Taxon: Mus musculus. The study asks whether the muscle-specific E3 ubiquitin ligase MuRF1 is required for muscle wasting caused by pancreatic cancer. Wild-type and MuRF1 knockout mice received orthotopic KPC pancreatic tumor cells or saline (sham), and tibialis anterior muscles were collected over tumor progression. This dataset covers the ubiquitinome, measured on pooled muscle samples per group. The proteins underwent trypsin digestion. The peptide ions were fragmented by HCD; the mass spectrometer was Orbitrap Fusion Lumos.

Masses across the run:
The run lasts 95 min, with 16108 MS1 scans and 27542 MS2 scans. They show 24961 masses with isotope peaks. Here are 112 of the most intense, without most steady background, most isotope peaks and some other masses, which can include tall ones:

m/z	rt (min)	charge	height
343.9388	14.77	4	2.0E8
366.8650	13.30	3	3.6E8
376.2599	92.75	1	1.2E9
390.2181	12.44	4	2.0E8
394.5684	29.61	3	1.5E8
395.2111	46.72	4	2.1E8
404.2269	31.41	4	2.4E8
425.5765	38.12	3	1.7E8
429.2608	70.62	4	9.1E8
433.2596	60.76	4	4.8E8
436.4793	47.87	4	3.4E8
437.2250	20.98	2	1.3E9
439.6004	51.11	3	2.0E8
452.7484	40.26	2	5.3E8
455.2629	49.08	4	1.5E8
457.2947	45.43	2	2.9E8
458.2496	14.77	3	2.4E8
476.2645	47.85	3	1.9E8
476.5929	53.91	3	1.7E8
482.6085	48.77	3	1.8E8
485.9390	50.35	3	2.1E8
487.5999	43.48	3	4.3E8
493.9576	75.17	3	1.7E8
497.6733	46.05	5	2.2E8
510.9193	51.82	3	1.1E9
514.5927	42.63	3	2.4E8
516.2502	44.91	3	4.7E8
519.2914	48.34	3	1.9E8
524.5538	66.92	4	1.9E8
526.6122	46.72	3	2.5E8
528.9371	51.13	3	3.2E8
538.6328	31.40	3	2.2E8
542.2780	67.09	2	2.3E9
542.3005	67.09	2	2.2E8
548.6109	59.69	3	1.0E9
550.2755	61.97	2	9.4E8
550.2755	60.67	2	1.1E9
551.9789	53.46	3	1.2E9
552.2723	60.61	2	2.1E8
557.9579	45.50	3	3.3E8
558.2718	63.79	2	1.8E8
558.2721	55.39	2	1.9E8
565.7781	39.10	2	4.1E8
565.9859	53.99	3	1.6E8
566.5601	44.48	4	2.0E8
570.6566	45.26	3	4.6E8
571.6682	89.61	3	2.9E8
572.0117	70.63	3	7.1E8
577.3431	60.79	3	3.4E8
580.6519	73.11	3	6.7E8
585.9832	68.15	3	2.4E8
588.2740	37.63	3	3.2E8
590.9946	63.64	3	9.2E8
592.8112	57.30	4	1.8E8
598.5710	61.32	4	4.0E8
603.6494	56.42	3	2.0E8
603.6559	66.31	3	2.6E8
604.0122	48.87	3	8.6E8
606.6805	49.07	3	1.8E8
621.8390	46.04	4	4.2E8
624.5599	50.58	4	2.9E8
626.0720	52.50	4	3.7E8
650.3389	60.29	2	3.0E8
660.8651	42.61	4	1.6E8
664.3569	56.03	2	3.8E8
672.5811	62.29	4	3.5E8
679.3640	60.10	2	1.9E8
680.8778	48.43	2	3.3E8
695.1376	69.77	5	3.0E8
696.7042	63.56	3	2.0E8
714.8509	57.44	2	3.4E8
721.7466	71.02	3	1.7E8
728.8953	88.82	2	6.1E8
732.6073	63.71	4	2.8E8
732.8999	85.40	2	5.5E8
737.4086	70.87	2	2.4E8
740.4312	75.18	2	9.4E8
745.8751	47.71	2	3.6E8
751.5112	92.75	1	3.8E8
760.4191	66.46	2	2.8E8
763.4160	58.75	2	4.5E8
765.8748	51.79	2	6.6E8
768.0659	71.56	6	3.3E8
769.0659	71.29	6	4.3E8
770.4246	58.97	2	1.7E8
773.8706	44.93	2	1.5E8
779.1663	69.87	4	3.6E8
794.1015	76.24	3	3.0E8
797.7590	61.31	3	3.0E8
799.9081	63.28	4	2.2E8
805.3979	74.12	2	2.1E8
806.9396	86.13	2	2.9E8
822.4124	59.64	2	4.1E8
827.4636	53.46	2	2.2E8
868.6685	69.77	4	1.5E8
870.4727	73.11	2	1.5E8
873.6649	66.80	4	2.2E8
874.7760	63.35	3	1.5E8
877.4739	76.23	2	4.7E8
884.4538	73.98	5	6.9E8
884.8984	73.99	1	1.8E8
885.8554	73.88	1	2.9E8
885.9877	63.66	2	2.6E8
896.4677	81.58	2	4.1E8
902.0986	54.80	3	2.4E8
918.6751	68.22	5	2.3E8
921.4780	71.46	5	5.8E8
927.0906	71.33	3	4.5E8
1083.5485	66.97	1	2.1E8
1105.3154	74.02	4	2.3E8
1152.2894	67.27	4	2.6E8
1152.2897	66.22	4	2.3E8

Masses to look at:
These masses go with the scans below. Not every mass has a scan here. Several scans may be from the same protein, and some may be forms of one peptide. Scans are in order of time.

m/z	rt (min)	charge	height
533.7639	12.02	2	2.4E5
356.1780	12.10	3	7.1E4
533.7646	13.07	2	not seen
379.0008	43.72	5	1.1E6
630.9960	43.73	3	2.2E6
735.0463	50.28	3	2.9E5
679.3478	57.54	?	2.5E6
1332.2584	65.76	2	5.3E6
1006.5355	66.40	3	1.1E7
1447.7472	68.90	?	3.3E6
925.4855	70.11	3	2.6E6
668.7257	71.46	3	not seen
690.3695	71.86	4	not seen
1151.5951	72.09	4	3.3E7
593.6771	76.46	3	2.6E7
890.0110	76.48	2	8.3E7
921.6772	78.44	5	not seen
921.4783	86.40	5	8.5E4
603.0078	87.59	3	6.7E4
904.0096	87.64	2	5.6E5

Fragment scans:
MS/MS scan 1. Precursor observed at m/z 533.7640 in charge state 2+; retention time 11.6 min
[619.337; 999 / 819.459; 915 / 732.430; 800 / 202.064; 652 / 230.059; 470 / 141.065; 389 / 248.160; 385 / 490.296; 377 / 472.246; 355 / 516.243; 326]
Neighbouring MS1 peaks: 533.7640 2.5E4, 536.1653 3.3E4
Best candidate: C(cam)SSLEK(gg)TK
Certainty: highly likely, 95%
Source protein: Myosin-7 (Myh7, Q91Z83) (or a close relative)
Interpreted peaks:
[619.337; 999 (y4) / 819.459; 915 (y6) / 732.430; 800 (y5) / 202.064; 652 (?) / 230.059; 470 (b2-H2O) / 141.065; 389 (?) / 248.160; 385 (y2) / 490.296; 377 (y3) / 472.246; 355 (?) / 516.243; 326 (?)]

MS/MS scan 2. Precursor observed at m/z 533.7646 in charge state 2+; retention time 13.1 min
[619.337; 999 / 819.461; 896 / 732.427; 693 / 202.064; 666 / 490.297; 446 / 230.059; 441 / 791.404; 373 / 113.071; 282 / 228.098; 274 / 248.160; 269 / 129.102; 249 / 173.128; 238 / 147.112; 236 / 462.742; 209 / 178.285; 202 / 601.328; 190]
The same precursor as scan 1. The peaks in common include scan 1's y2, y3, y4, y5 and y6.
Best candidate: C(cam)SSLEK(gg)TK
Certainty: almost certain, 99%
Source protein: Myosin-7 (Myh7, Q91Z83) (or a close relative)
Interpreted peaks:
[619.337; 999 (y4) / 819.461; 896 (y6) / 732.427; 693 (y5) / 202.064; 666 (?) / 490.297; 446 (y3) / 230.059; 441 (b2-H2O) / 791.404; 373 (?) / 113.071; 282 (?) / 228.098; 274 (?) / 248.160; 269 (y2) / 129.102; 249 (y1-H2O) / 173.128; 238 (?) / 147.112; 236 (y1) / 462.742; 209 (?) / 178.285; 202 (?) / 601.328; 190 (y4-H2O)]

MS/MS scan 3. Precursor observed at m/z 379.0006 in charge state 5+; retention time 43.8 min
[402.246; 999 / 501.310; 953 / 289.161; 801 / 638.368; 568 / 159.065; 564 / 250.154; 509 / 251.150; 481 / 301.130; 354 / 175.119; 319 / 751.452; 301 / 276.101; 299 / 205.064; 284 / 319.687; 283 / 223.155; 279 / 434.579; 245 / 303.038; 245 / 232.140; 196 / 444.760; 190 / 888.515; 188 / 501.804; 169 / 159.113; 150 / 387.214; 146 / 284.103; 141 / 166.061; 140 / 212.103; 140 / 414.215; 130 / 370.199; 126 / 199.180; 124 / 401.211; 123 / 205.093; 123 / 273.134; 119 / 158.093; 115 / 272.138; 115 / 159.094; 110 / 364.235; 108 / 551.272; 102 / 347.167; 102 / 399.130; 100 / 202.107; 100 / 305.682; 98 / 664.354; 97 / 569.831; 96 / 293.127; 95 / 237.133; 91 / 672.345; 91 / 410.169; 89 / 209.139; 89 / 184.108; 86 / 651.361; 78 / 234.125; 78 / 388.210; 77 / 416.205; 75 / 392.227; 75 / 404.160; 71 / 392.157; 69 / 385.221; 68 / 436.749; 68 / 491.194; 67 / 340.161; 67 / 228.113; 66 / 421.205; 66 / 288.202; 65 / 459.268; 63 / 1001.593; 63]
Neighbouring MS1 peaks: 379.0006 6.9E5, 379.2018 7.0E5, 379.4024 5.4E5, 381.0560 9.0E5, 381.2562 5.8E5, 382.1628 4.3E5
Best candidate: M(ox)GAQSVYHLHIHVLGGR
Certainty: almost certain, 99%
Source protein: Adenosine 5'-monophosphoramidase HINT2 (Hint2, Q9D0S9)
Interpreted peaks:
[402.246; 999 (y4) / 501.310; 953 (y5) / 289.161; 801 (y3) / 638.368; 568 (y6) / 159.065; 564 (?) / 250.154; 509 (?) / 251.150; 481 (internal-HL) / 301.130; 354 (internal-YH) / 175.119; 319 (y1) / 751.452; 301 (y7) / 276.101; 299 (b3) / 205.064; 284 (b2) / 319.687; 283 (y6++) / 223.155; 279 (internal-HL-CO) / 434.579; 245 (y11+++) / 303.038; 245 (?) / 232.140; 196 (y2) / 444.760; 190 (y8++) / 888.515; 188 (y8) / 501.804; 169 (?) / 159.113; 150 (?) / 387.214; 146 (?) / 284.103; 141 (?) / 166.061; 140 (?) / 212.103; 140 (b3-CH4SO) / 414.215; 130 (internal-YHL) / 370.199; 126 (?) / 199.180; 124 (?) / 401.211; 123 (?) / 205.093; 123 (?) / 273.134; 119 (internal-YH-CO) / 158.093; 115 (y1-NH3) / 272.138; 115 (y3-NH3) / 159.094; 110 (?) / 364.235; 108 (internal-LHI) / 551.272; 102 (internal-YHLH) / 347.167; 102 (?) / 399.130; 100 (?) / 202.107; 100 (?) / 305.682; 98 (?) / 664.354; 97 (?) / 569.831; 96 (y10++) / 293.127; 95 (?) / 237.133; 91 (internal-HV) / 672.345; 91 (?) / 410.169; 89 (?) / 209.139; 89 (internal-HV-CO) / 184.108; 86 (?) / 651.361; 78 (y11++) / 234.125; 78 (?) / 388.210; 77 (internal-HLH) / 416.205; 75 (?) / 392.227; 75 (?) / 404.160; 71 (b4) / 392.157; 69 (?) / 385.221; 68 (y4-NH3) / 436.749; 68 (?) / 491.194; 67 (b5) / 340.161; 67 (b4-CH4SO) / 228.113; 66 (?) / 421.205; 66 (?) / 288.202; 65 (?) / 459.268; 63 (?) / 1001.593; 63 (y9)]

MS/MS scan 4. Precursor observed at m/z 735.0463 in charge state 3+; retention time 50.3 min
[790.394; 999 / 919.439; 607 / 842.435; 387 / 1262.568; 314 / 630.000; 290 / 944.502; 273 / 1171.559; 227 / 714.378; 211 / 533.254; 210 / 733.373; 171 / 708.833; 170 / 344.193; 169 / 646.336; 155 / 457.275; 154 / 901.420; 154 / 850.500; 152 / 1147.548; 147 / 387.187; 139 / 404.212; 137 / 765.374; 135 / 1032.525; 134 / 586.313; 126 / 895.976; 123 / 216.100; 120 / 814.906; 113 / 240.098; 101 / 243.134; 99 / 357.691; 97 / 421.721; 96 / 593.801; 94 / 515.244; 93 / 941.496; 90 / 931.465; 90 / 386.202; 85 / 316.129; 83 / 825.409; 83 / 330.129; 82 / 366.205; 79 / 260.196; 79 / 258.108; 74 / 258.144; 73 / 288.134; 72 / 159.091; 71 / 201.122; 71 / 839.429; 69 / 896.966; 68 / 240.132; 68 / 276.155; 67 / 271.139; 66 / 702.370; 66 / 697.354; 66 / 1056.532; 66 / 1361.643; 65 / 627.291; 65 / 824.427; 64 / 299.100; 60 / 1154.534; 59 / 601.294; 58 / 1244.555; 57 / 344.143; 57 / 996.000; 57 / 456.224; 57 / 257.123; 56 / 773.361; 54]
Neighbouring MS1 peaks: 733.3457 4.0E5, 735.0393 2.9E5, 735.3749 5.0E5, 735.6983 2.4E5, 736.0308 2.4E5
Best candidate: VK(gg)LEQQVDDLEGSLEQEK with an M+2 precursor
Certainty: highly likely, 85%
Source protein: Myosin-7 (Myh7, Q91Z83) (or a close relative)
Interpreted peaks:
[790.394; 999 (y7) / 919.439; 607 (y8) / 842.435; 387 (?) / 1262.568; 314 (y11) / 630.000; 290 (?) / 944.502; 273 (?) / 1171.559; 227 (?) / 714.378; 211 (?) / 533.254; 210 (y4) / 733.373; 171 (y6) / 708.833; 170 (?) / 344.193; 169 (?) / 646.336; 155 (y5) / 457.275; 154 (?) / 901.420; 154 (y8-H2O) / 850.500; 152 (?) / 1147.548; 147 (y10) / 387.187; 139 (y3-NH3) / 404.212; 137 (y3) / 765.374; 135 (?) / 1032.525; 134 (y9) / 586.313; 126 (?) / 895.976; 123 (?) / 216.100; 120 (?) / 814.906; 113 (?) / 240.098; 101 (internal-EQ-H2O) / 243.134; 99 (internal-LE) / 357.691; 97 (?) / 421.721; 96 (?) / 593.801; 94 (?) / 515.244; 93 (y4-H2O) / 941.496; 90 (?) / 931.465; 90 (?) / 386.202; 85 (y3-H2O) / 316.129; 83 (?) / 825.409; 83 (?) / 330.129; 82 (internal-VDD) / 366.205; 79 (?) / 260.196; 79 (?) / 258.108; 74 (internal-EQ) / 258.144; 73 (y2-H2O) / 288.134; 72 (?) / 159.091; 71 (?) / 201.122; 71 (internal-SL) / 839.429; 69 (?) / 896.966; 68 (?) / 240.132; 68 (?) / 276.155; 67 (y2) / 271.139; 66 (?) / 702.370; 66 (?) / 697.354; 66 (b11-H2O++) / 1056.532; 66 (?) / 1361.643; 65 (y12) / 627.291; 65 (?) / 824.427; 64 (?) / 299.100; 60 (?) / 1154.534; 59 (?) / 601.294; 58 (?) / 1244.555; 57 (y11-H2O) / 344.143; 57 (internal-DDL) / 996.000; 57 (?) / 456.224; 57 (?) / 257.123; 56 (internal-QQ) / 773.361; 54 (y7-NH3)]

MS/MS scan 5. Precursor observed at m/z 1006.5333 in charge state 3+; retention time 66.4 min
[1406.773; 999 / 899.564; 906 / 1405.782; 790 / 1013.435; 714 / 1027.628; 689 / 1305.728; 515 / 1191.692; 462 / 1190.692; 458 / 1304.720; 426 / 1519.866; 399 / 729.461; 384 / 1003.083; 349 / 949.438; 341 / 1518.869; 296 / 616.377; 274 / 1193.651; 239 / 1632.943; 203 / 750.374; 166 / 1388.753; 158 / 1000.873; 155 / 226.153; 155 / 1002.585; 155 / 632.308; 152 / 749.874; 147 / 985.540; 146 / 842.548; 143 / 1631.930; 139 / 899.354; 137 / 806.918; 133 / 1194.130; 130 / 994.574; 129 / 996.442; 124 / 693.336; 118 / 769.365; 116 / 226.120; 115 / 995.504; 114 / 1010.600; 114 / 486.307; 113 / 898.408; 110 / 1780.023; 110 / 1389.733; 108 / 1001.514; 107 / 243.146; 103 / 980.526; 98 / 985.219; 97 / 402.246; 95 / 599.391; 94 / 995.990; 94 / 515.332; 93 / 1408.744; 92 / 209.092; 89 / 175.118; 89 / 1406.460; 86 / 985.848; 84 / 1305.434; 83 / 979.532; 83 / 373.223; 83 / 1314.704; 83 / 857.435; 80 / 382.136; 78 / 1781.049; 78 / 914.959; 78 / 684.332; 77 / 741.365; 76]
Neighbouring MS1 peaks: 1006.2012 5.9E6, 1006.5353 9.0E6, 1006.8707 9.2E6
Best candidate: NKM(ox)EIHEDPKFLITN(deam)YQGILTLNIR
Certainty: about even, 40%
Source protein: Myosin-binding protein C, fast-type (Mybpc2, Q5XKE0), if the peptide is right
Interpreted peaks:
[1406.773; 999 (y12) / 899.564; 906 (y8) / 1405.782; 790 (?) / 1013.435; 714 (b8) / 1027.628; 689 (y9) / 1305.728; 515 (y11) / 1191.692; 462 (y10 M+1) / 1190.692; 458 (y10) / 1304.720; 426 (?) / 1519.866; 399 (y13) / 729.461; 384 (y6) / 1003.083; 349 (y17++) / 949.438; 341 (b8-CH4SO) / 1518.869; 296 (?) / 616.377; 274 (y5) / 1193.651; 239 (y20++) / 1632.943; 203 (y14) / 750.374; 166 (b12++ M+1) / 1388.753; 158 (y12-H2O) / 1000.873; 155 (parent-NH3+++) / 226.153; 155 (internal-PK) / 1002.585; 155 (?) / 632.308; 152 (b5) / 749.874; 147 (b12++) / 985.540; 146 (?) / 842.548; 143 (y7) / 1631.930; 139 (?) / 899.354; 137 (?) / 806.918; 133 (?) / 1194.130; 130 (?) / 994.574; 129 (y17-NH3++) / 996.442; 124 (?) / 693.336; 118 (b11++) / 769.365; 116 (b6) / 226.120; 115 (b2-NH3) / 995.504; 114 (?) / 1010.600; 114 (y9-NH3) / 486.307; 113 (internal-PKFL) / 898.408; 110 (b7) / 1780.023; 110 (y15) / 1389.733; 108 (y12-NH3) / 1001.514; 107 (?) / 243.146; 103 (b2) / 980.526; 98 (?) / 985.219; 97 (?) / 402.246; 95 (y3) / 599.391; 94 (internal-PKFLI) / 995.990; 94 (b16++) / 515.332; 93 (y4) / 1408.744; 92 (?) / 209.092; 89 (?) / 175.118; 89 (y1) / 1406.460; 86 (?) / 985.848; 84 (?) / 1305.434; 83 (?) / 979.532; 83 (?) / 373.223; 83 (internal-PKF) / 1314.704; 83 (y22++) / 857.435; 80 (?) / 382.136; 78 (internal-HED) / 1781.049; 78 (?) / 914.959; 78 (?) / 684.332; 77 (b11-H2O++) / 741.365; 76 (b12-NH3++)]

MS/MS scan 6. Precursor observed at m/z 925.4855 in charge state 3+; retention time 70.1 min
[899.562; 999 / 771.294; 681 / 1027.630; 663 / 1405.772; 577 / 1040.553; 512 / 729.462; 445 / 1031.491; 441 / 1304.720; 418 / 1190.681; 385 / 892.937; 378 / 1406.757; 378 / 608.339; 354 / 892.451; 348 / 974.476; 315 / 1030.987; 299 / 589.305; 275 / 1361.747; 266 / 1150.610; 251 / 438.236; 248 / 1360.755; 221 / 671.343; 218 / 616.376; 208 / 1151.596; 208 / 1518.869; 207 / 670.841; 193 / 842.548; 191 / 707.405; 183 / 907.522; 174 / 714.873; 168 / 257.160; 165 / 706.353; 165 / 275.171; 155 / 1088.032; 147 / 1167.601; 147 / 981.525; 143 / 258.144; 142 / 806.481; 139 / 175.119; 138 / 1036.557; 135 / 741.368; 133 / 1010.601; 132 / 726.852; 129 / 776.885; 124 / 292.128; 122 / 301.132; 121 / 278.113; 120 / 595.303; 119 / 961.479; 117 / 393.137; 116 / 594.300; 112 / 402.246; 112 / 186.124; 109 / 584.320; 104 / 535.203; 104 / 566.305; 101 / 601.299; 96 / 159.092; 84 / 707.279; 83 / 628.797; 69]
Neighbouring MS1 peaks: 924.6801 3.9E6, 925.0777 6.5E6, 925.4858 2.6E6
Best candidate: M(ox)EIHEDPKFLITNYQGILTLNIR
Certainty: almost certain, 99%
Source protein: Myosin-binding protein C, fast-type (Mybpc2, Q5XKE0)
Interpreted peaks:
[899.562; 999 (y8) / 771.294; 681 (b6) / 1027.630; 663 (y9) / 1405.772; 577 (y12) / 1040.553; 512 (?) / 729.462; 445 (y6) / 1031.491; 441 (?) / 1304.720; 418 (y11) / 1190.681; 385 (y10) / 892.937; 378 (?) / 1406.757; 378 (?) / 608.339; 354 (?) / 892.451; 348 (?) / 974.476; 315 (?) / 1030.987; 299 (?) / 589.305; 275 (?) / 1361.747; 266 (?) / 1150.610; 251 (?) / 438.236; 248 (?) / 1360.755; 221 (?) / 671.343; 218 (?) / 616.376; 208 (y5) / 1151.596; 208 (?) / 1518.869; 207 (y13) / 670.841; 193 (?) / 842.548; 191 (y7) / 707.405; 183 (?) / 907.522; 174 (?) / 714.873; 168 (?) / 257.160; 165 (?) / 706.353; 165 (?) / 275.171; 155 (?) / 1088.032; 147 (?) / 1167.601; 147 (?) / 981.525; 143 (?) / 258.144; 142 (?) / 806.481; 139 (?) / 175.119; 138 (y1) / 1036.557; 135 (?) / 741.368; 133 (?) / 1010.601; 132 (y9-NH3) / 726.852; 129 (b12-H2O++) / 776.885; 124 (?) / 292.128; 122 (?) / 301.132; 121 (?) / 278.113; 120 (?) / 595.303; 119 (?) / 961.479; 117 (?) / 393.137; 116 (?) / 594.300; 112 (?) / 402.246; 112 (y3) / 186.124; 109 (?) / 584.320; 104 (?) / 535.203; 104 (?) / 566.305; 101 (?) / 601.299; 96 (?) / 159.092; 84 (?) / 707.279; 83 (?) / 628.797; 69 (b10++)]

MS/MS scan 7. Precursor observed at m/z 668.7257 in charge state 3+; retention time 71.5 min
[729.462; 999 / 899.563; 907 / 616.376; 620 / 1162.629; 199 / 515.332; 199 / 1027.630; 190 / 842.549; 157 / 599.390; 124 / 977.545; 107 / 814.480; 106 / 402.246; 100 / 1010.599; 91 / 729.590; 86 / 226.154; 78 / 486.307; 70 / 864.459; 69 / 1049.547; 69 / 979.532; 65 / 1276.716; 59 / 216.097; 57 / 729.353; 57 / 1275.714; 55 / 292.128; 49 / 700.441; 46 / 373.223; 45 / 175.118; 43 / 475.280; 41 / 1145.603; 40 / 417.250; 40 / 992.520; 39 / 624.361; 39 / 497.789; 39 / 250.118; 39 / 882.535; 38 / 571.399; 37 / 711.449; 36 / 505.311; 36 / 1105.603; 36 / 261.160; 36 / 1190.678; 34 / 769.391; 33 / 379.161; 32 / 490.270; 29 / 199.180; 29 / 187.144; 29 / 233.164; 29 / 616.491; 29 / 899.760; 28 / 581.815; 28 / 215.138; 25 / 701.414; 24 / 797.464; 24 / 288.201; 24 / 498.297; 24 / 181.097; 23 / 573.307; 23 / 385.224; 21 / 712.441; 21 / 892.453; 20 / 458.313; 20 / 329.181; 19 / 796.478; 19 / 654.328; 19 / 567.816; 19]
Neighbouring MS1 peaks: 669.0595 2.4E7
Compared with scan 6, the neutral mass is about 770.28 Da lighter. The peaks in common include that scan's y1, y3, y5, y6, y7, y8, y9 and y10.
Best candidate: PKFLITNYQGILTLNIR
Certainty: almost certain, 99%
Source protein: Myosin-binding protein C, fast-type (Mybpc2, Q5XKE0)
Interpreted peaks:
[729.462; 999 (y6) / 899.563; 907 (y8) / 616.376; 620 (y5) / 1162.629; 199 (b10) / 515.332; 199 (y4) / 1027.630; 190 (y9) / 842.549; 157 (y7) / 599.390; 124 (b5) / 977.545; 107 (b8) / 814.480; 106 (b7) / 402.246; 100 (y3) / 1010.599; 91 (y9-NH3) / 729.590; 86 (?) / 226.154; 78 (b2) / 486.307; 70 (b4) / 864.459; 69 (?) / 1049.547; 69 (?) / 979.532; 65 (?) / 1276.716; 59 (b11 M+1) / 216.097; 57 (internal-TN) / 729.353; 57 (?) / 1275.714; 55 (b11) / 292.128; 49 (internal-YQ) / 700.441; 46 (b6) / 373.223; 45 (b3) / 175.118; 43 (y1) / 475.280; 41 (?) / 1145.603; 40 (b10-NH3) / 417.250; 40 (?) / 992.520; 39 (?) / 624.361; 39 (?) / 497.789; 39 (?) / 250.118; 39 (?) / 882.535; 38 (y8-NH3) / 571.399; 37 (a5) / 711.449; 36 (y6-H2O) / 505.311; 36 (y9-H2O++) / 1105.603; 36 (b9) / 261.160; 36 (internal-FL) / 1190.678; 34 (y10) / 769.391; 33 (?) / 379.161; 32 (internal-TNY) / 490.270; 29 (?) / 199.180; 29 (?) / 187.144; 29 (internal-IT-CO) / 233.164; 29 (internal-FL-CO) / 616.491; 29 (?) / 899.760; 28 (?) / 581.815; 28 (b10++) / 215.138; 25 (internal-IT) / 701.414; 24 (?) / 797.464; 24 (b7-NH3) / 288.201; 24 (y2) / 498.297; 24 (y4-NH3) / 181.097; 23 (?) / 573.307; 23 (b10-NH3++) / 385.224; 21 (y3-NH3) / 712.441; 21 (y6-NH3) / 892.453; 20 (?) / 458.313; 20 (a4) / 329.181; 19 (internal-ITN) / 796.478; 19 (b7-H2O) / 654.328; 19 (?) / 567.816; 19 (?)]

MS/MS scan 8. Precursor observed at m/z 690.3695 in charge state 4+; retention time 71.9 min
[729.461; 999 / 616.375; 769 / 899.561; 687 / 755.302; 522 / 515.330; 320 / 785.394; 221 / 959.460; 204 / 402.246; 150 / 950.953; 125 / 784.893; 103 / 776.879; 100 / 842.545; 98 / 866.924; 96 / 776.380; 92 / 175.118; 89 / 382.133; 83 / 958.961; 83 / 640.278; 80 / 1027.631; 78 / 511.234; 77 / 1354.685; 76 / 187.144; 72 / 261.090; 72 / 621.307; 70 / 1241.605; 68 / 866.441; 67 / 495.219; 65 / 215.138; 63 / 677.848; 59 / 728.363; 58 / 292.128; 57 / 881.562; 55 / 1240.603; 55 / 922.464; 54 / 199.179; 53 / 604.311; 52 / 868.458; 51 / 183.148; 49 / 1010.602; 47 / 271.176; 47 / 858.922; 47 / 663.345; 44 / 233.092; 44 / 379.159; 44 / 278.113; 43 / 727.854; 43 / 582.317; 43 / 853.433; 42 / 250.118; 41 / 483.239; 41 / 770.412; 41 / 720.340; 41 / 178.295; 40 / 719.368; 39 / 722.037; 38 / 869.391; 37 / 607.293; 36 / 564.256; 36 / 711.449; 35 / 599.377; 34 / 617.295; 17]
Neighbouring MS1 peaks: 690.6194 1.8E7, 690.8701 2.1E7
Against scan 6, the neutral mass is about 15.99 Da lighter. Shared peaks include that scan's y1, y3, y5, y6, y7, y8 and y9. Moved by the same mass: that scan's b6 to 755.302.
Best candidate: MEIHEDPKFLITNYQGILTLNIR
Certainty: almost certain, 99%
Source protein: Myosin-binding protein C, fast-type (Mybpc2, Q5XKE0)
Interpreted peaks:
[729.461; 999 (y6) / 616.375; 769 (y5) / 899.561; 687 (y8) / 755.302; 522 (b6) / 515.330; 320 (y4) / 785.394; 221 (?) / 959.460; 204 (?) / 402.246; 150 (y3) / 950.953; 125 (?) / 784.893; 103 (b13++) / 776.879; 100 (b13-NH3++ M+1) / 842.545; 98 (y7) / 866.924; 96 (?) / 776.380; 92 (b13-NH3++) / 175.118; 89 (y1) / 382.133; 83 (internal-HED) / 958.961; 83 (b16++) / 640.278; 80 (b5) / 1027.631; 78 (y9) / 511.234; 77 (b4) / 1354.685; 76 (?) / 187.144; 72 (internal-IT-CO) / 261.090; 72 (b2) / 621.307; 70 (?) / 1241.605; 68 (b10 M+1) / 866.441; 67 (?) / 495.219; 65 (internal-IHED) / 215.138; 63 (internal-IT) / 677.848; 59 (?) / 728.363; 58 (?) / 292.128; 57 (internal-YQ) / 881.562; 55 (y8-H2O) / 1240.603; 55 (b10) / 922.464; 54 (?) / 199.179; 53 (?) / 604.311; 52 (?) / 868.458; 51 (?) / 183.148; 49 (?) / 1010.602; 47 (y9-NH3) / 271.176; 47 (y2-NH3) / 858.922; 47 (?) / 663.345; 44 (?) / 233.092; 44 (a2) / 379.159; 44 (internal-TNY) / 278.113; 43 (internal-NY) / 727.854; 43 (?) / 582.317; 43 (?) / 853.433; 42 (?) / 250.118; 41 (internal-NY-CO) / 483.239; 41 (a4) / 770.412; 41 (?) / 720.340; 41 (?) / 178.295; 40 (?) / 719.368; 39 (b12-NH3++) / 722.037; 38 (?) / 869.391; 37 (?) / 607.293; 36 (?) / 564.256; 36 (b9++) / 711.449; 35 (y6-H2O) / 599.377; 34 (?) / 617.295; 17 (?)]

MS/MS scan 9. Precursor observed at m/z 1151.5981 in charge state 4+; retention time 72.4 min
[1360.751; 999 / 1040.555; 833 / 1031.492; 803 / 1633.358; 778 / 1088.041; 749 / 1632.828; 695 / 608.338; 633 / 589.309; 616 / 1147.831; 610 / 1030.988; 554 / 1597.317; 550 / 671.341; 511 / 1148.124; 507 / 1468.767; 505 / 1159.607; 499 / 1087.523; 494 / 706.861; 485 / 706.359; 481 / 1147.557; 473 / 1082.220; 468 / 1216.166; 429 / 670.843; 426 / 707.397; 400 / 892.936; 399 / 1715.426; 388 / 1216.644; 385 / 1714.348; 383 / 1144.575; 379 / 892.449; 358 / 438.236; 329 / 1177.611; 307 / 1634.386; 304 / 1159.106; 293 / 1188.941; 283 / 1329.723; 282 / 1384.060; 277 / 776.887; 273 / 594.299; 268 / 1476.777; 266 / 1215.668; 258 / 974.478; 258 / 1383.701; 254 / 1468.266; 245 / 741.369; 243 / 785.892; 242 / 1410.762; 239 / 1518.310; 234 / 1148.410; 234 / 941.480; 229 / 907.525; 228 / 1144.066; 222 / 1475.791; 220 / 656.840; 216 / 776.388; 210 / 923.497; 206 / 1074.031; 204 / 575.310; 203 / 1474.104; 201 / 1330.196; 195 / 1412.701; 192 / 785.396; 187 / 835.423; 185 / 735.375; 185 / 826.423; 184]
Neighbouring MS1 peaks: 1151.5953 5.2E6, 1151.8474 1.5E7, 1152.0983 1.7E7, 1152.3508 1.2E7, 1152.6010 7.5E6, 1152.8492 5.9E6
Best candidate: QEAHFSLVHYAGTVDYNILGWLQKNK(gg)DPLNETVVGLYQK with an M+1 precursor
Certainty: less likely, 35%
Close rivals: QEAHFSLVHYAGTVDYNILGWLQK(gg)NKDPLNETVVGLYQK with an M+1 precursor [less likely, 20%]
Source protein: Myosin-7 (Myh7, Q91Z83), if the peptide is right
Interpreted peaks (first sequence):
[1360.751; 999 (y12) / 1040.555; 833 (?) / 1031.492; 803 (b9-H2O) / 1633.358; 778 (?) / 1088.041; 749 (?) / 1632.828; 695 (?) / 608.338; 633 (y5) / 589.309; 616 (?) / 1147.831; 610 (?) / 1030.988; 554 (?) / 1597.317; 550 (?) / 671.341; 511 (?) / 1148.124; 507 (?) / 1468.767; 505 (?) / 1159.607; 499 (?) / 1087.523; 494 (?) / 706.861; 485 (?) / 706.359; 481 (?) / 1147.557; 473 (?) / 1082.220; 468 (?) / 1216.166; 429 (?) / 670.843; 426 (?) / 707.397; 400 (y6) / 892.936; 399 (?) / 1715.426; 388 (?) / 1216.644; 385 (?) / 1714.348; 383 (?) / 1144.575; 379 (?) / 892.449; 358 (?) / 438.236; 329 (y3) / 1177.611; 307 (?) / 1634.386; 304 (?) / 1159.106; 293 (?) / 1188.941; 283 (?) / 1329.723; 282 (?) / 1384.060; 277 (?) / 776.887; 273 (?) / 594.299; 268 (?) / 1476.777; 266 (?) / 1215.668; 258 (?) / 974.478; 258 (?) / 1383.701; 254 (?) / 1468.266; 245 (?) / 741.369; 243 (?) / 785.892; 242 (?) / 1410.762; 239 (?) / 1518.310; 234 (?) / 1148.410; 234 (?) / 941.480; 229 (?) / 907.525; 228 (y8) / 1144.066; 222 (?) / 1475.791; 220 (y13) / 656.840; 216 (?) / 776.388; 210 (?) / 923.497; 206 (?) / 1074.031; 204 (?) / 575.310; 203 (?) / 1474.104; 201 (?) / 1330.196; 195 (?) / 1412.701; 192 (?) / 785.396; 187 (?) / 835.423; 185 (?) / 735.375; 185 (?) / 826.423; 184 (?)]

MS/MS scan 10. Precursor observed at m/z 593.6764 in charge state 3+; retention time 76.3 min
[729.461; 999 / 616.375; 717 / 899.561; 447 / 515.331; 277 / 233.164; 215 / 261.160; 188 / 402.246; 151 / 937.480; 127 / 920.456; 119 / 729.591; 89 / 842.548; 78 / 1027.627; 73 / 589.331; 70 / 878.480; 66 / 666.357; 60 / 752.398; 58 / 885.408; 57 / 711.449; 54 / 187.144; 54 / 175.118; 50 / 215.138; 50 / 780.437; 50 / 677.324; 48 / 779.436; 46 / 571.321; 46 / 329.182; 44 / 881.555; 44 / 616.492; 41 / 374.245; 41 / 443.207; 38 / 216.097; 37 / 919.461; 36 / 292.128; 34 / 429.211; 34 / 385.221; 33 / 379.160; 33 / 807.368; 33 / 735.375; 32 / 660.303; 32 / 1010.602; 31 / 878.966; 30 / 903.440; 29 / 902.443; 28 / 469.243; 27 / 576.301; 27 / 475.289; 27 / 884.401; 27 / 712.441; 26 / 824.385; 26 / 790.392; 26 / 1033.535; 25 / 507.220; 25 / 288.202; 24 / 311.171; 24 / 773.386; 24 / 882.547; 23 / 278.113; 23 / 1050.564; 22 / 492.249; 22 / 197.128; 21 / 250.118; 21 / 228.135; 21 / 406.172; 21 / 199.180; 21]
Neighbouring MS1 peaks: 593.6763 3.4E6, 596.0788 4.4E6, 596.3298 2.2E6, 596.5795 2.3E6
Against scan 7, this peptide measures about 225.15 Da lighter. Recurring here: that scan's y2, y3, y4, y5, y6, y7, y8 and y9. Moved by the same mass: that scan's b4 to 261.160 (b2 here), b5 to 374.245 (b3 here), b6 to 475.289 (b4 here), b7 to 589.331 (b5 here), b8 to 752.398 (b6 here).
Best candidate: FLITNYQGILTLNIR
Certainty: almost certain, 99%
Source protein: Myosin-binding protein C, fast-type (Mybpc2, Q5XKE0)
Interpreted peaks:
[729.461; 999 (y6) / 616.375; 717 (y5) / 899.561; 447 (y8) / 515.331; 277 (y4) / 233.164; 215 (a2) / 261.160; 188 (b2) / 402.246; 151 (y3) / 937.480; 127 (b8) / 920.456; 119 (b8-NH3) / 729.591; 89 (?) / 842.548; 78 (y7) / 1027.627; 73 (y9) / 589.331; 70 (b5) / 878.480; 66 (?) / 666.357; 60 (?) / 752.398; 58 (b6) / 885.408; 57 (?) / 711.449; 54 (y6-H2O) / 187.144; 54 (internal-IT-CO) / 175.118; 50 (y1) / 215.138; 50 (internal-IT) / 780.437; 50 (?) / 677.324; 48 (?) / 779.436; 46 (?) / 571.321; 46 (b5-H2O) / 329.182; 44 (internal-ITN) / 881.555; 44 (y8-H2O) / 616.492; 41 (?) / 374.245; 41 (b3) / 443.207; 38 (?) / 216.097; 37 (internal-TN) / 919.461; 36 (b8-H2O) / 292.128; 34 (internal-YQ) / 429.211; 34 (?) / 385.221; 33 (y3-NH3) / 379.160; 33 (internal-TNY) / 807.368; 33 (?) / 735.375; 32 (b6-NH3) / 660.303; 32 (?) / 1010.602; 31 (y9-NH3) / 878.966; 30 (?) / 903.440; 29 (?) / 902.443; 28 (?) / 469.243; 27 (?) / 576.301; 27 (?) / 475.289; 27 (b4) / 884.401; 27 (?) / 712.441; 26 (y6-NH3) / 824.385; 26 (?) / 790.392; 26 (?) / 1033.535; 25 (b9-NH3) / 507.220; 25 (internal-TNYQ) / 288.202; 24 (y2) / 311.171; 24 (internal-ITN-H2O) / 773.386; 24 (?) / 882.547; 23 (y8-NH3) / 278.113; 23 (internal-NY) / 1050.564; 22 (b9) / 492.249; 22 (internal-ITNY) / 197.128; 21 (internal-IT-H2O) / 250.118; 21 (internal-NY-CO) / 228.135; 21 (internal-LN) / 406.172; 21 (internal-NYQ) / 199.180; 21 (?)]

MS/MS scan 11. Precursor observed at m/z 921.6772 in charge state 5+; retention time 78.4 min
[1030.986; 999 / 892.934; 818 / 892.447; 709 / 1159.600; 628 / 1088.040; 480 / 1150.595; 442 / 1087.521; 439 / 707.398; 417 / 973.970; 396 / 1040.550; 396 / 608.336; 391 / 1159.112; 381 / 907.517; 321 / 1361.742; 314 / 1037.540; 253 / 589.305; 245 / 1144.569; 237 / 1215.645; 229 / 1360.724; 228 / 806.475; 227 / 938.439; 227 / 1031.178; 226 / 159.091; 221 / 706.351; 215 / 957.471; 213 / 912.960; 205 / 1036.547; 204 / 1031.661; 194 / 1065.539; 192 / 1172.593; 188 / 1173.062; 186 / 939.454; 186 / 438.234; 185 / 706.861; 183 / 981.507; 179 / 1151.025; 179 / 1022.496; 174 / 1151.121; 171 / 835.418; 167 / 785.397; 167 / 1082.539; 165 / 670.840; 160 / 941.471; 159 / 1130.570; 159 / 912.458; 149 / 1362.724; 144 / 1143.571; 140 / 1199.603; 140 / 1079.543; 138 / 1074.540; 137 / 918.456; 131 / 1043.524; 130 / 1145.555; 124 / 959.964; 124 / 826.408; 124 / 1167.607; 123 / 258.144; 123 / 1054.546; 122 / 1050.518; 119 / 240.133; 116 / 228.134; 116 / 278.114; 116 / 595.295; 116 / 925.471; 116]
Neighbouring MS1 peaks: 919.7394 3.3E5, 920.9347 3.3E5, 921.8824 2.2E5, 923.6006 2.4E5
Best candidate: QEAHFSLVHYAGTVDYNILGWLQKNK(gg)DPLNETVVGLYQK with an M+2 precursor
Certainty: about even, 50%
Close rivals: QEAHFSLVHYAGTVDYNILGWLQK(gg)NKDPLNETVVGLYQK with an M+2 precursor [less likely, 35%]
Source protein: Myosin-7 (Myh7, Q91Z83)
Interpreted peaks (first sequence):
[1030.986; 999 (?) / 892.934; 818 (?) / 892.447; 709 (?) / 1159.600; 628 (?) / 1088.040; 480 (?) / 1150.595; 442 (y10) / 1087.521; 439 (?) / 707.398; 417 (y6) / 973.970; 396 (?) / 1040.550; 396 (?) / 608.336; 391 (y5) / 1159.112; 381 (?) / 907.517; 321 (y8) / 1361.742; 314 (?) / 1037.540; 253 (?) / 589.305; 245 (?) / 1144.569; 237 (?) / 1215.645; 229 (?) / 1360.724; 228 (y12) / 806.475; 227 (y7) / 938.439; 227 (?) / 1031.178; 226 (?) / 159.091; 221 (imm(W)) / 706.351; 215 (?) / 957.471; 213 (?) / 912.960; 205 (?) / 1036.547; 204 (y9) / 1031.661; 194 (?) / 1065.539; 192 (?) / 1172.593; 188 (?) / 1173.062; 186 (?) / 939.454; 186 (?) / 438.234; 185 (y3) / 706.861; 183 (?) / 981.507; 179 (?) / 1151.025; 179 (?) / 1022.496; 174 (?) / 1151.121; 171 (?) / 835.418; 167 (?) / 785.397; 167 (?) / 1082.539; 165 (?) / 670.840; 160 (?) / 941.471; 159 (?) / 1130.570; 159 (?) / 912.458; 149 (b8) / 1362.724; 144 (?) / 1143.571; 140 (?) / 1199.603; 140 (?) / 1079.543; 138 (?) / 1074.540; 137 (?) / 918.456; 131 (?) / 1043.524; 130 (?) / 1145.555; 124 (?) / 959.964; 124 (?) / 826.408; 124 (?) / 1167.607; 123 (?) / 258.144; 123 (y2-NH3) / 1054.546; 122 (y26+++) / 1050.518; 119 (?) / 240.133; 116 (?) / 228.134; 116 (?) / 278.114; 116 (?) / 595.295; 116 (?) / 925.471; 116 (?)]

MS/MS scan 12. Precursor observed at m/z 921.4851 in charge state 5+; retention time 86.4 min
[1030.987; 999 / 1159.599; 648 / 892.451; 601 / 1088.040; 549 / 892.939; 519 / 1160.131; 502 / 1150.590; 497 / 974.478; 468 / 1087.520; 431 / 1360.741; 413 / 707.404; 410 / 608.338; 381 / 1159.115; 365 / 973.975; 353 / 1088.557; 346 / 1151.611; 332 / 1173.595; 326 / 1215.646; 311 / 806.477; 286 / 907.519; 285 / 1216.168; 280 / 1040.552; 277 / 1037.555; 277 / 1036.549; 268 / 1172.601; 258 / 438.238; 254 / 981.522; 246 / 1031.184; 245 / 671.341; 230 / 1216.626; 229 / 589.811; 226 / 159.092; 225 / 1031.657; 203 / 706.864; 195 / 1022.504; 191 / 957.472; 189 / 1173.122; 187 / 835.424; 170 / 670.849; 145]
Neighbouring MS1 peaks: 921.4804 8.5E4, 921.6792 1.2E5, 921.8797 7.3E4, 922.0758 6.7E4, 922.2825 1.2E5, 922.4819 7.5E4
Best candidate: QEAHFSLVHYAGTVDYNILGWLQKNK(gg)DPLNETVVGLYQK with an M+1 precursor
Certainty: less likely, 30%
Close rivals: QEAHFSLVHYAGTVDYNILGWLQK(gg)NKDPLNETVVGLYQK with an M+1 precursor [less likely, 20%]
Source protein: Myosin-7 (Myh7, Q91Z83), if the peptide is right
Interpreted peaks (first sequence):
[1030.987; 999 (?) / 1159.599; 648 (?) / 892.451; 601 (?) / 1088.040; 549 (?) / 892.939; 519 (?) / 1160.131; 502 (?) / 1150.590; 497 (y10) / 974.478; 468 (?) / 1087.520; 431 (?) / 1360.741; 413 (y12) / 707.404; 410 (y6) / 608.338; 381 (y5) / 1159.115; 365 (?) / 973.975; 353 (?) / 1088.557; 346 (?) / 1151.611; 332 (?) / 1173.595; 326 (?) / 1215.646; 311 (?) / 806.477; 286 (y7) / 907.519; 285 (y8) / 1216.168; 280 (?) / 1040.552; 277 (?) / 1037.555; 277 (y9 M+1) / 1036.549; 268 (y9) / 1172.601; 258 (?) / 438.238; 254 (y3) / 981.522; 246 (?) / 1031.184; 245 (?) / 671.341; 230 (?) / 1216.626; 229 (?) / 589.811; 226 (?) / 159.092; 225 (imm(W)) / 1031.657; 203 (?) / 706.864; 195 (?) / 1022.504; 191 (?) / 957.472; 189 (?) / 1173.122; 187 (?) / 835.424; 170 (?) / 670.849; 145 (?)]

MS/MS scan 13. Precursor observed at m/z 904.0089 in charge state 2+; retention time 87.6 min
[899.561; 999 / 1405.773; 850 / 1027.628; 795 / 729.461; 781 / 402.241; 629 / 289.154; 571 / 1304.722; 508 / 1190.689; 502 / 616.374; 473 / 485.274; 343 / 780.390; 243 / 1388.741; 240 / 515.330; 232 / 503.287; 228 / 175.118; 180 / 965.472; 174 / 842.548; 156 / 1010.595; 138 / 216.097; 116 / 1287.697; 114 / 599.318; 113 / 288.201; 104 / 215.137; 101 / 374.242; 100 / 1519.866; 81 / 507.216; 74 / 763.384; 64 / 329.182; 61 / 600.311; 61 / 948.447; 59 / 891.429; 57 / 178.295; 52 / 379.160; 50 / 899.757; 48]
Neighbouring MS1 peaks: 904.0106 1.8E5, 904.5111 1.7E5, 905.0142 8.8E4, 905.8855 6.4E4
Relative to scan 10, the neutral mass is about 28.00 Da heavier. Recurring here: scan 10's y1, y2, y4, y5, y6, y7, y8 and y9. Moved by the same mass: scan 10's b2 to 289.154, b3 to 402.241, b4 to 503.287, b6 to 780.390, b8 to 965.472.
Best candidate: (fo)-FLITNYQGILTLNIR
Certainty: more likely than not, 80%
Source protein: Myosin-binding protein C, fast-type (Mybpc2, Q5XKE0), if the peptide is right
Interpreted peaks:
[899.561; 999 (y8) / 1405.773; 850 (b12) / 1027.628; 795 (y9) / 729.461; 781 (y6) / 402.241; 629 (b3) / 289.154; 571 (b2) / 1304.722; 508 (y11) / 1190.689; 502 (y10) / 616.374; 473 (y5) / 485.274; 343 (b4-H2O) / 780.390; 243 (b6) / 1388.741; 240 (b12-NH3) / 515.330; 232 (y4) / 503.287; 228 (b4) / 175.118; 180 (y1) / 965.472; 174 (b8) / 842.548; 156 (y7) / 1010.595; 138 (y9-NH3) / 216.097; 116 (internal-TN) / 1287.697; 114 (y11-NH3) / 599.318; 113 (b5-H2O) / 288.201; 104 (y2) / 215.137; 101 (internal-IT) / 374.242; 100 (a3) / 1519.866; 81 (?) / 507.216; 74 (internal-TNYQ) / 763.384; 64 (?) / 329.182; 61 (internal-ITN) / 600.311; 61 (b5-NH3) / 948.447; 59 (b8-NH3) / 891.429; 57 (b7-NH3) / 178.295; 52 (?) / 379.160; 50 (internal-TNY) / 899.757; 48 (?)]

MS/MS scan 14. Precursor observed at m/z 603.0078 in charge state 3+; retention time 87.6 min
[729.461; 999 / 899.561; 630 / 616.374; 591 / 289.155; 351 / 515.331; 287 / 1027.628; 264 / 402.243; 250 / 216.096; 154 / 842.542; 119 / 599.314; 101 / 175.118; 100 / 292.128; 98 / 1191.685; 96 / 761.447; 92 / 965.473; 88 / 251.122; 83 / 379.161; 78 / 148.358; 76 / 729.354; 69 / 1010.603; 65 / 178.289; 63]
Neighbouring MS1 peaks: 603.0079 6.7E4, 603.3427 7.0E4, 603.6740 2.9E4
Compared with scan 10, this peptide measures about 27.99 Da heavier. The peaks in common include scan 10's y1, y4, y5, y6, y7, y8 and y9. Moved by the same mass: scan 10's b2 to 289.155, b3 to 402.243, b8 to 965.473.
Best candidate: (fo)-FLITNYQGILTLNIR
Certainty: highly likely, 85%
Source protein: Myosin-binding protein C, fast-type (Mybpc2, Q5XKE0)
Interpreted peaks:
[729.461; 999 (y6) / 899.561; 630 (y8) / 616.374; 591 (y5) / 289.155; 351 (b2) / 515.331; 287 (y4) / 1027.628; 264 (y9) / 402.243; 250 (b3) / 216.096; 154 (internal-TN) / 842.542; 119 (y7) / 599.314; 101 (b5-H2O) / 175.118; 100 (y1) / 292.128; 98 (internal-YQ) / 1191.685; 96 (?) / 761.447; 92 (?) / 965.473; 88 (b8) / 251.122; 83 (?) / 379.161; 78 (internal-TNY) / 148.358; 76 (?) / 729.354; 69 (?) / 1010.603; 65 (y9-NH3) / 178.289; 63 (?)]

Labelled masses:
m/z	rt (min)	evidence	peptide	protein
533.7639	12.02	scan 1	C(cam)SSLEK(gg)TK	Myh7 (or a close relative)
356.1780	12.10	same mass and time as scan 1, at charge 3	C(cam)SSLEK(gg)TK	Myh7 (or a close relative)
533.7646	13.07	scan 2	C(cam)SSLEK(gg)TK	Myh7 (or a close relative)
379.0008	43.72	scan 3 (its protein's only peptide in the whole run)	M(ox)GAQSVYHLHIHVLGGR	Hint2 (rests on one peptide)
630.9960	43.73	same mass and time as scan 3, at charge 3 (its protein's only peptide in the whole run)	M(ox)GAQSVYHLHIHVLGGR	Hint2 (rests on one peptide)
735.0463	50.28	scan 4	VK(gg)LEQQVDDLEGSLEQEK with an M+2 precursor	Myh7 (or a close relative)
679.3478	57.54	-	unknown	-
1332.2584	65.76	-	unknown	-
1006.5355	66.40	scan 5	NKM(ox)EIHEDPKFLITN(deam)YQGILTLNIR (only a guess)	Mybpc2, if the peptide is right
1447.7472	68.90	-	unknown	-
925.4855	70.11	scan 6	M(ox)EIHEDPKFLITNYQGILTLNIR	Mybpc2
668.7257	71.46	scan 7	PKFLITNYQGILTLNIR	Mybpc2
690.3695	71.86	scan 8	MEIHEDPKFLITNYQGILTLNIR	Mybpc2
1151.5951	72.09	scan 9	QEAHFSLVHYAGTVDYNILGWLQKNK(gg)DPLNETVVGLYQK with an M+1 precursor (only a guess)	Myh7, if the peptide is right
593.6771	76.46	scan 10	FLITNYQGILTLNIR	Mybpc2
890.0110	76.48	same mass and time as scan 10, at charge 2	FLITNYQGILTLNIR	Mybpc2
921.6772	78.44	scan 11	QEAHFSLVHYAGTVDYNILGWLQKNK(gg)DPLNETVVGLYQK with an M+2 precursor (site uncertain)	Myh7
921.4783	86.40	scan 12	QEAHFSLVHYAGTVDYNILGWLQKNK(gg)DPLNETVVGLYQK with an M+1 precursor (only a guess)	Myh7, if the peptide is right
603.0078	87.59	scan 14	(fo)-FLITNYQGILTLNIR	Mybpc2
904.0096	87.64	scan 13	(fo)-FLITNYQGILTLNIR (uncertain)	Mybpc2, if the peptide is right

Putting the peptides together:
- Scans 1, 2, 4 and 11: 3 peptides of Myosin-7 (Myh7, Q91Z83). These scans cover residues 573-611, 1025-1042 and 1411-1418 of its 1935 residues. 2 of the peptides could also come from a close relative. Scans 9 and 12 may belong here too.
- Scans 6, 7, 8, 10 and 14: 3 peptides of Myosin-binding protein C, fast-type (Mybpc2, Q5XKE0). These scans cover residues 1081-1103 of its 1136 residues. Scans 5 and 13 may belong here too.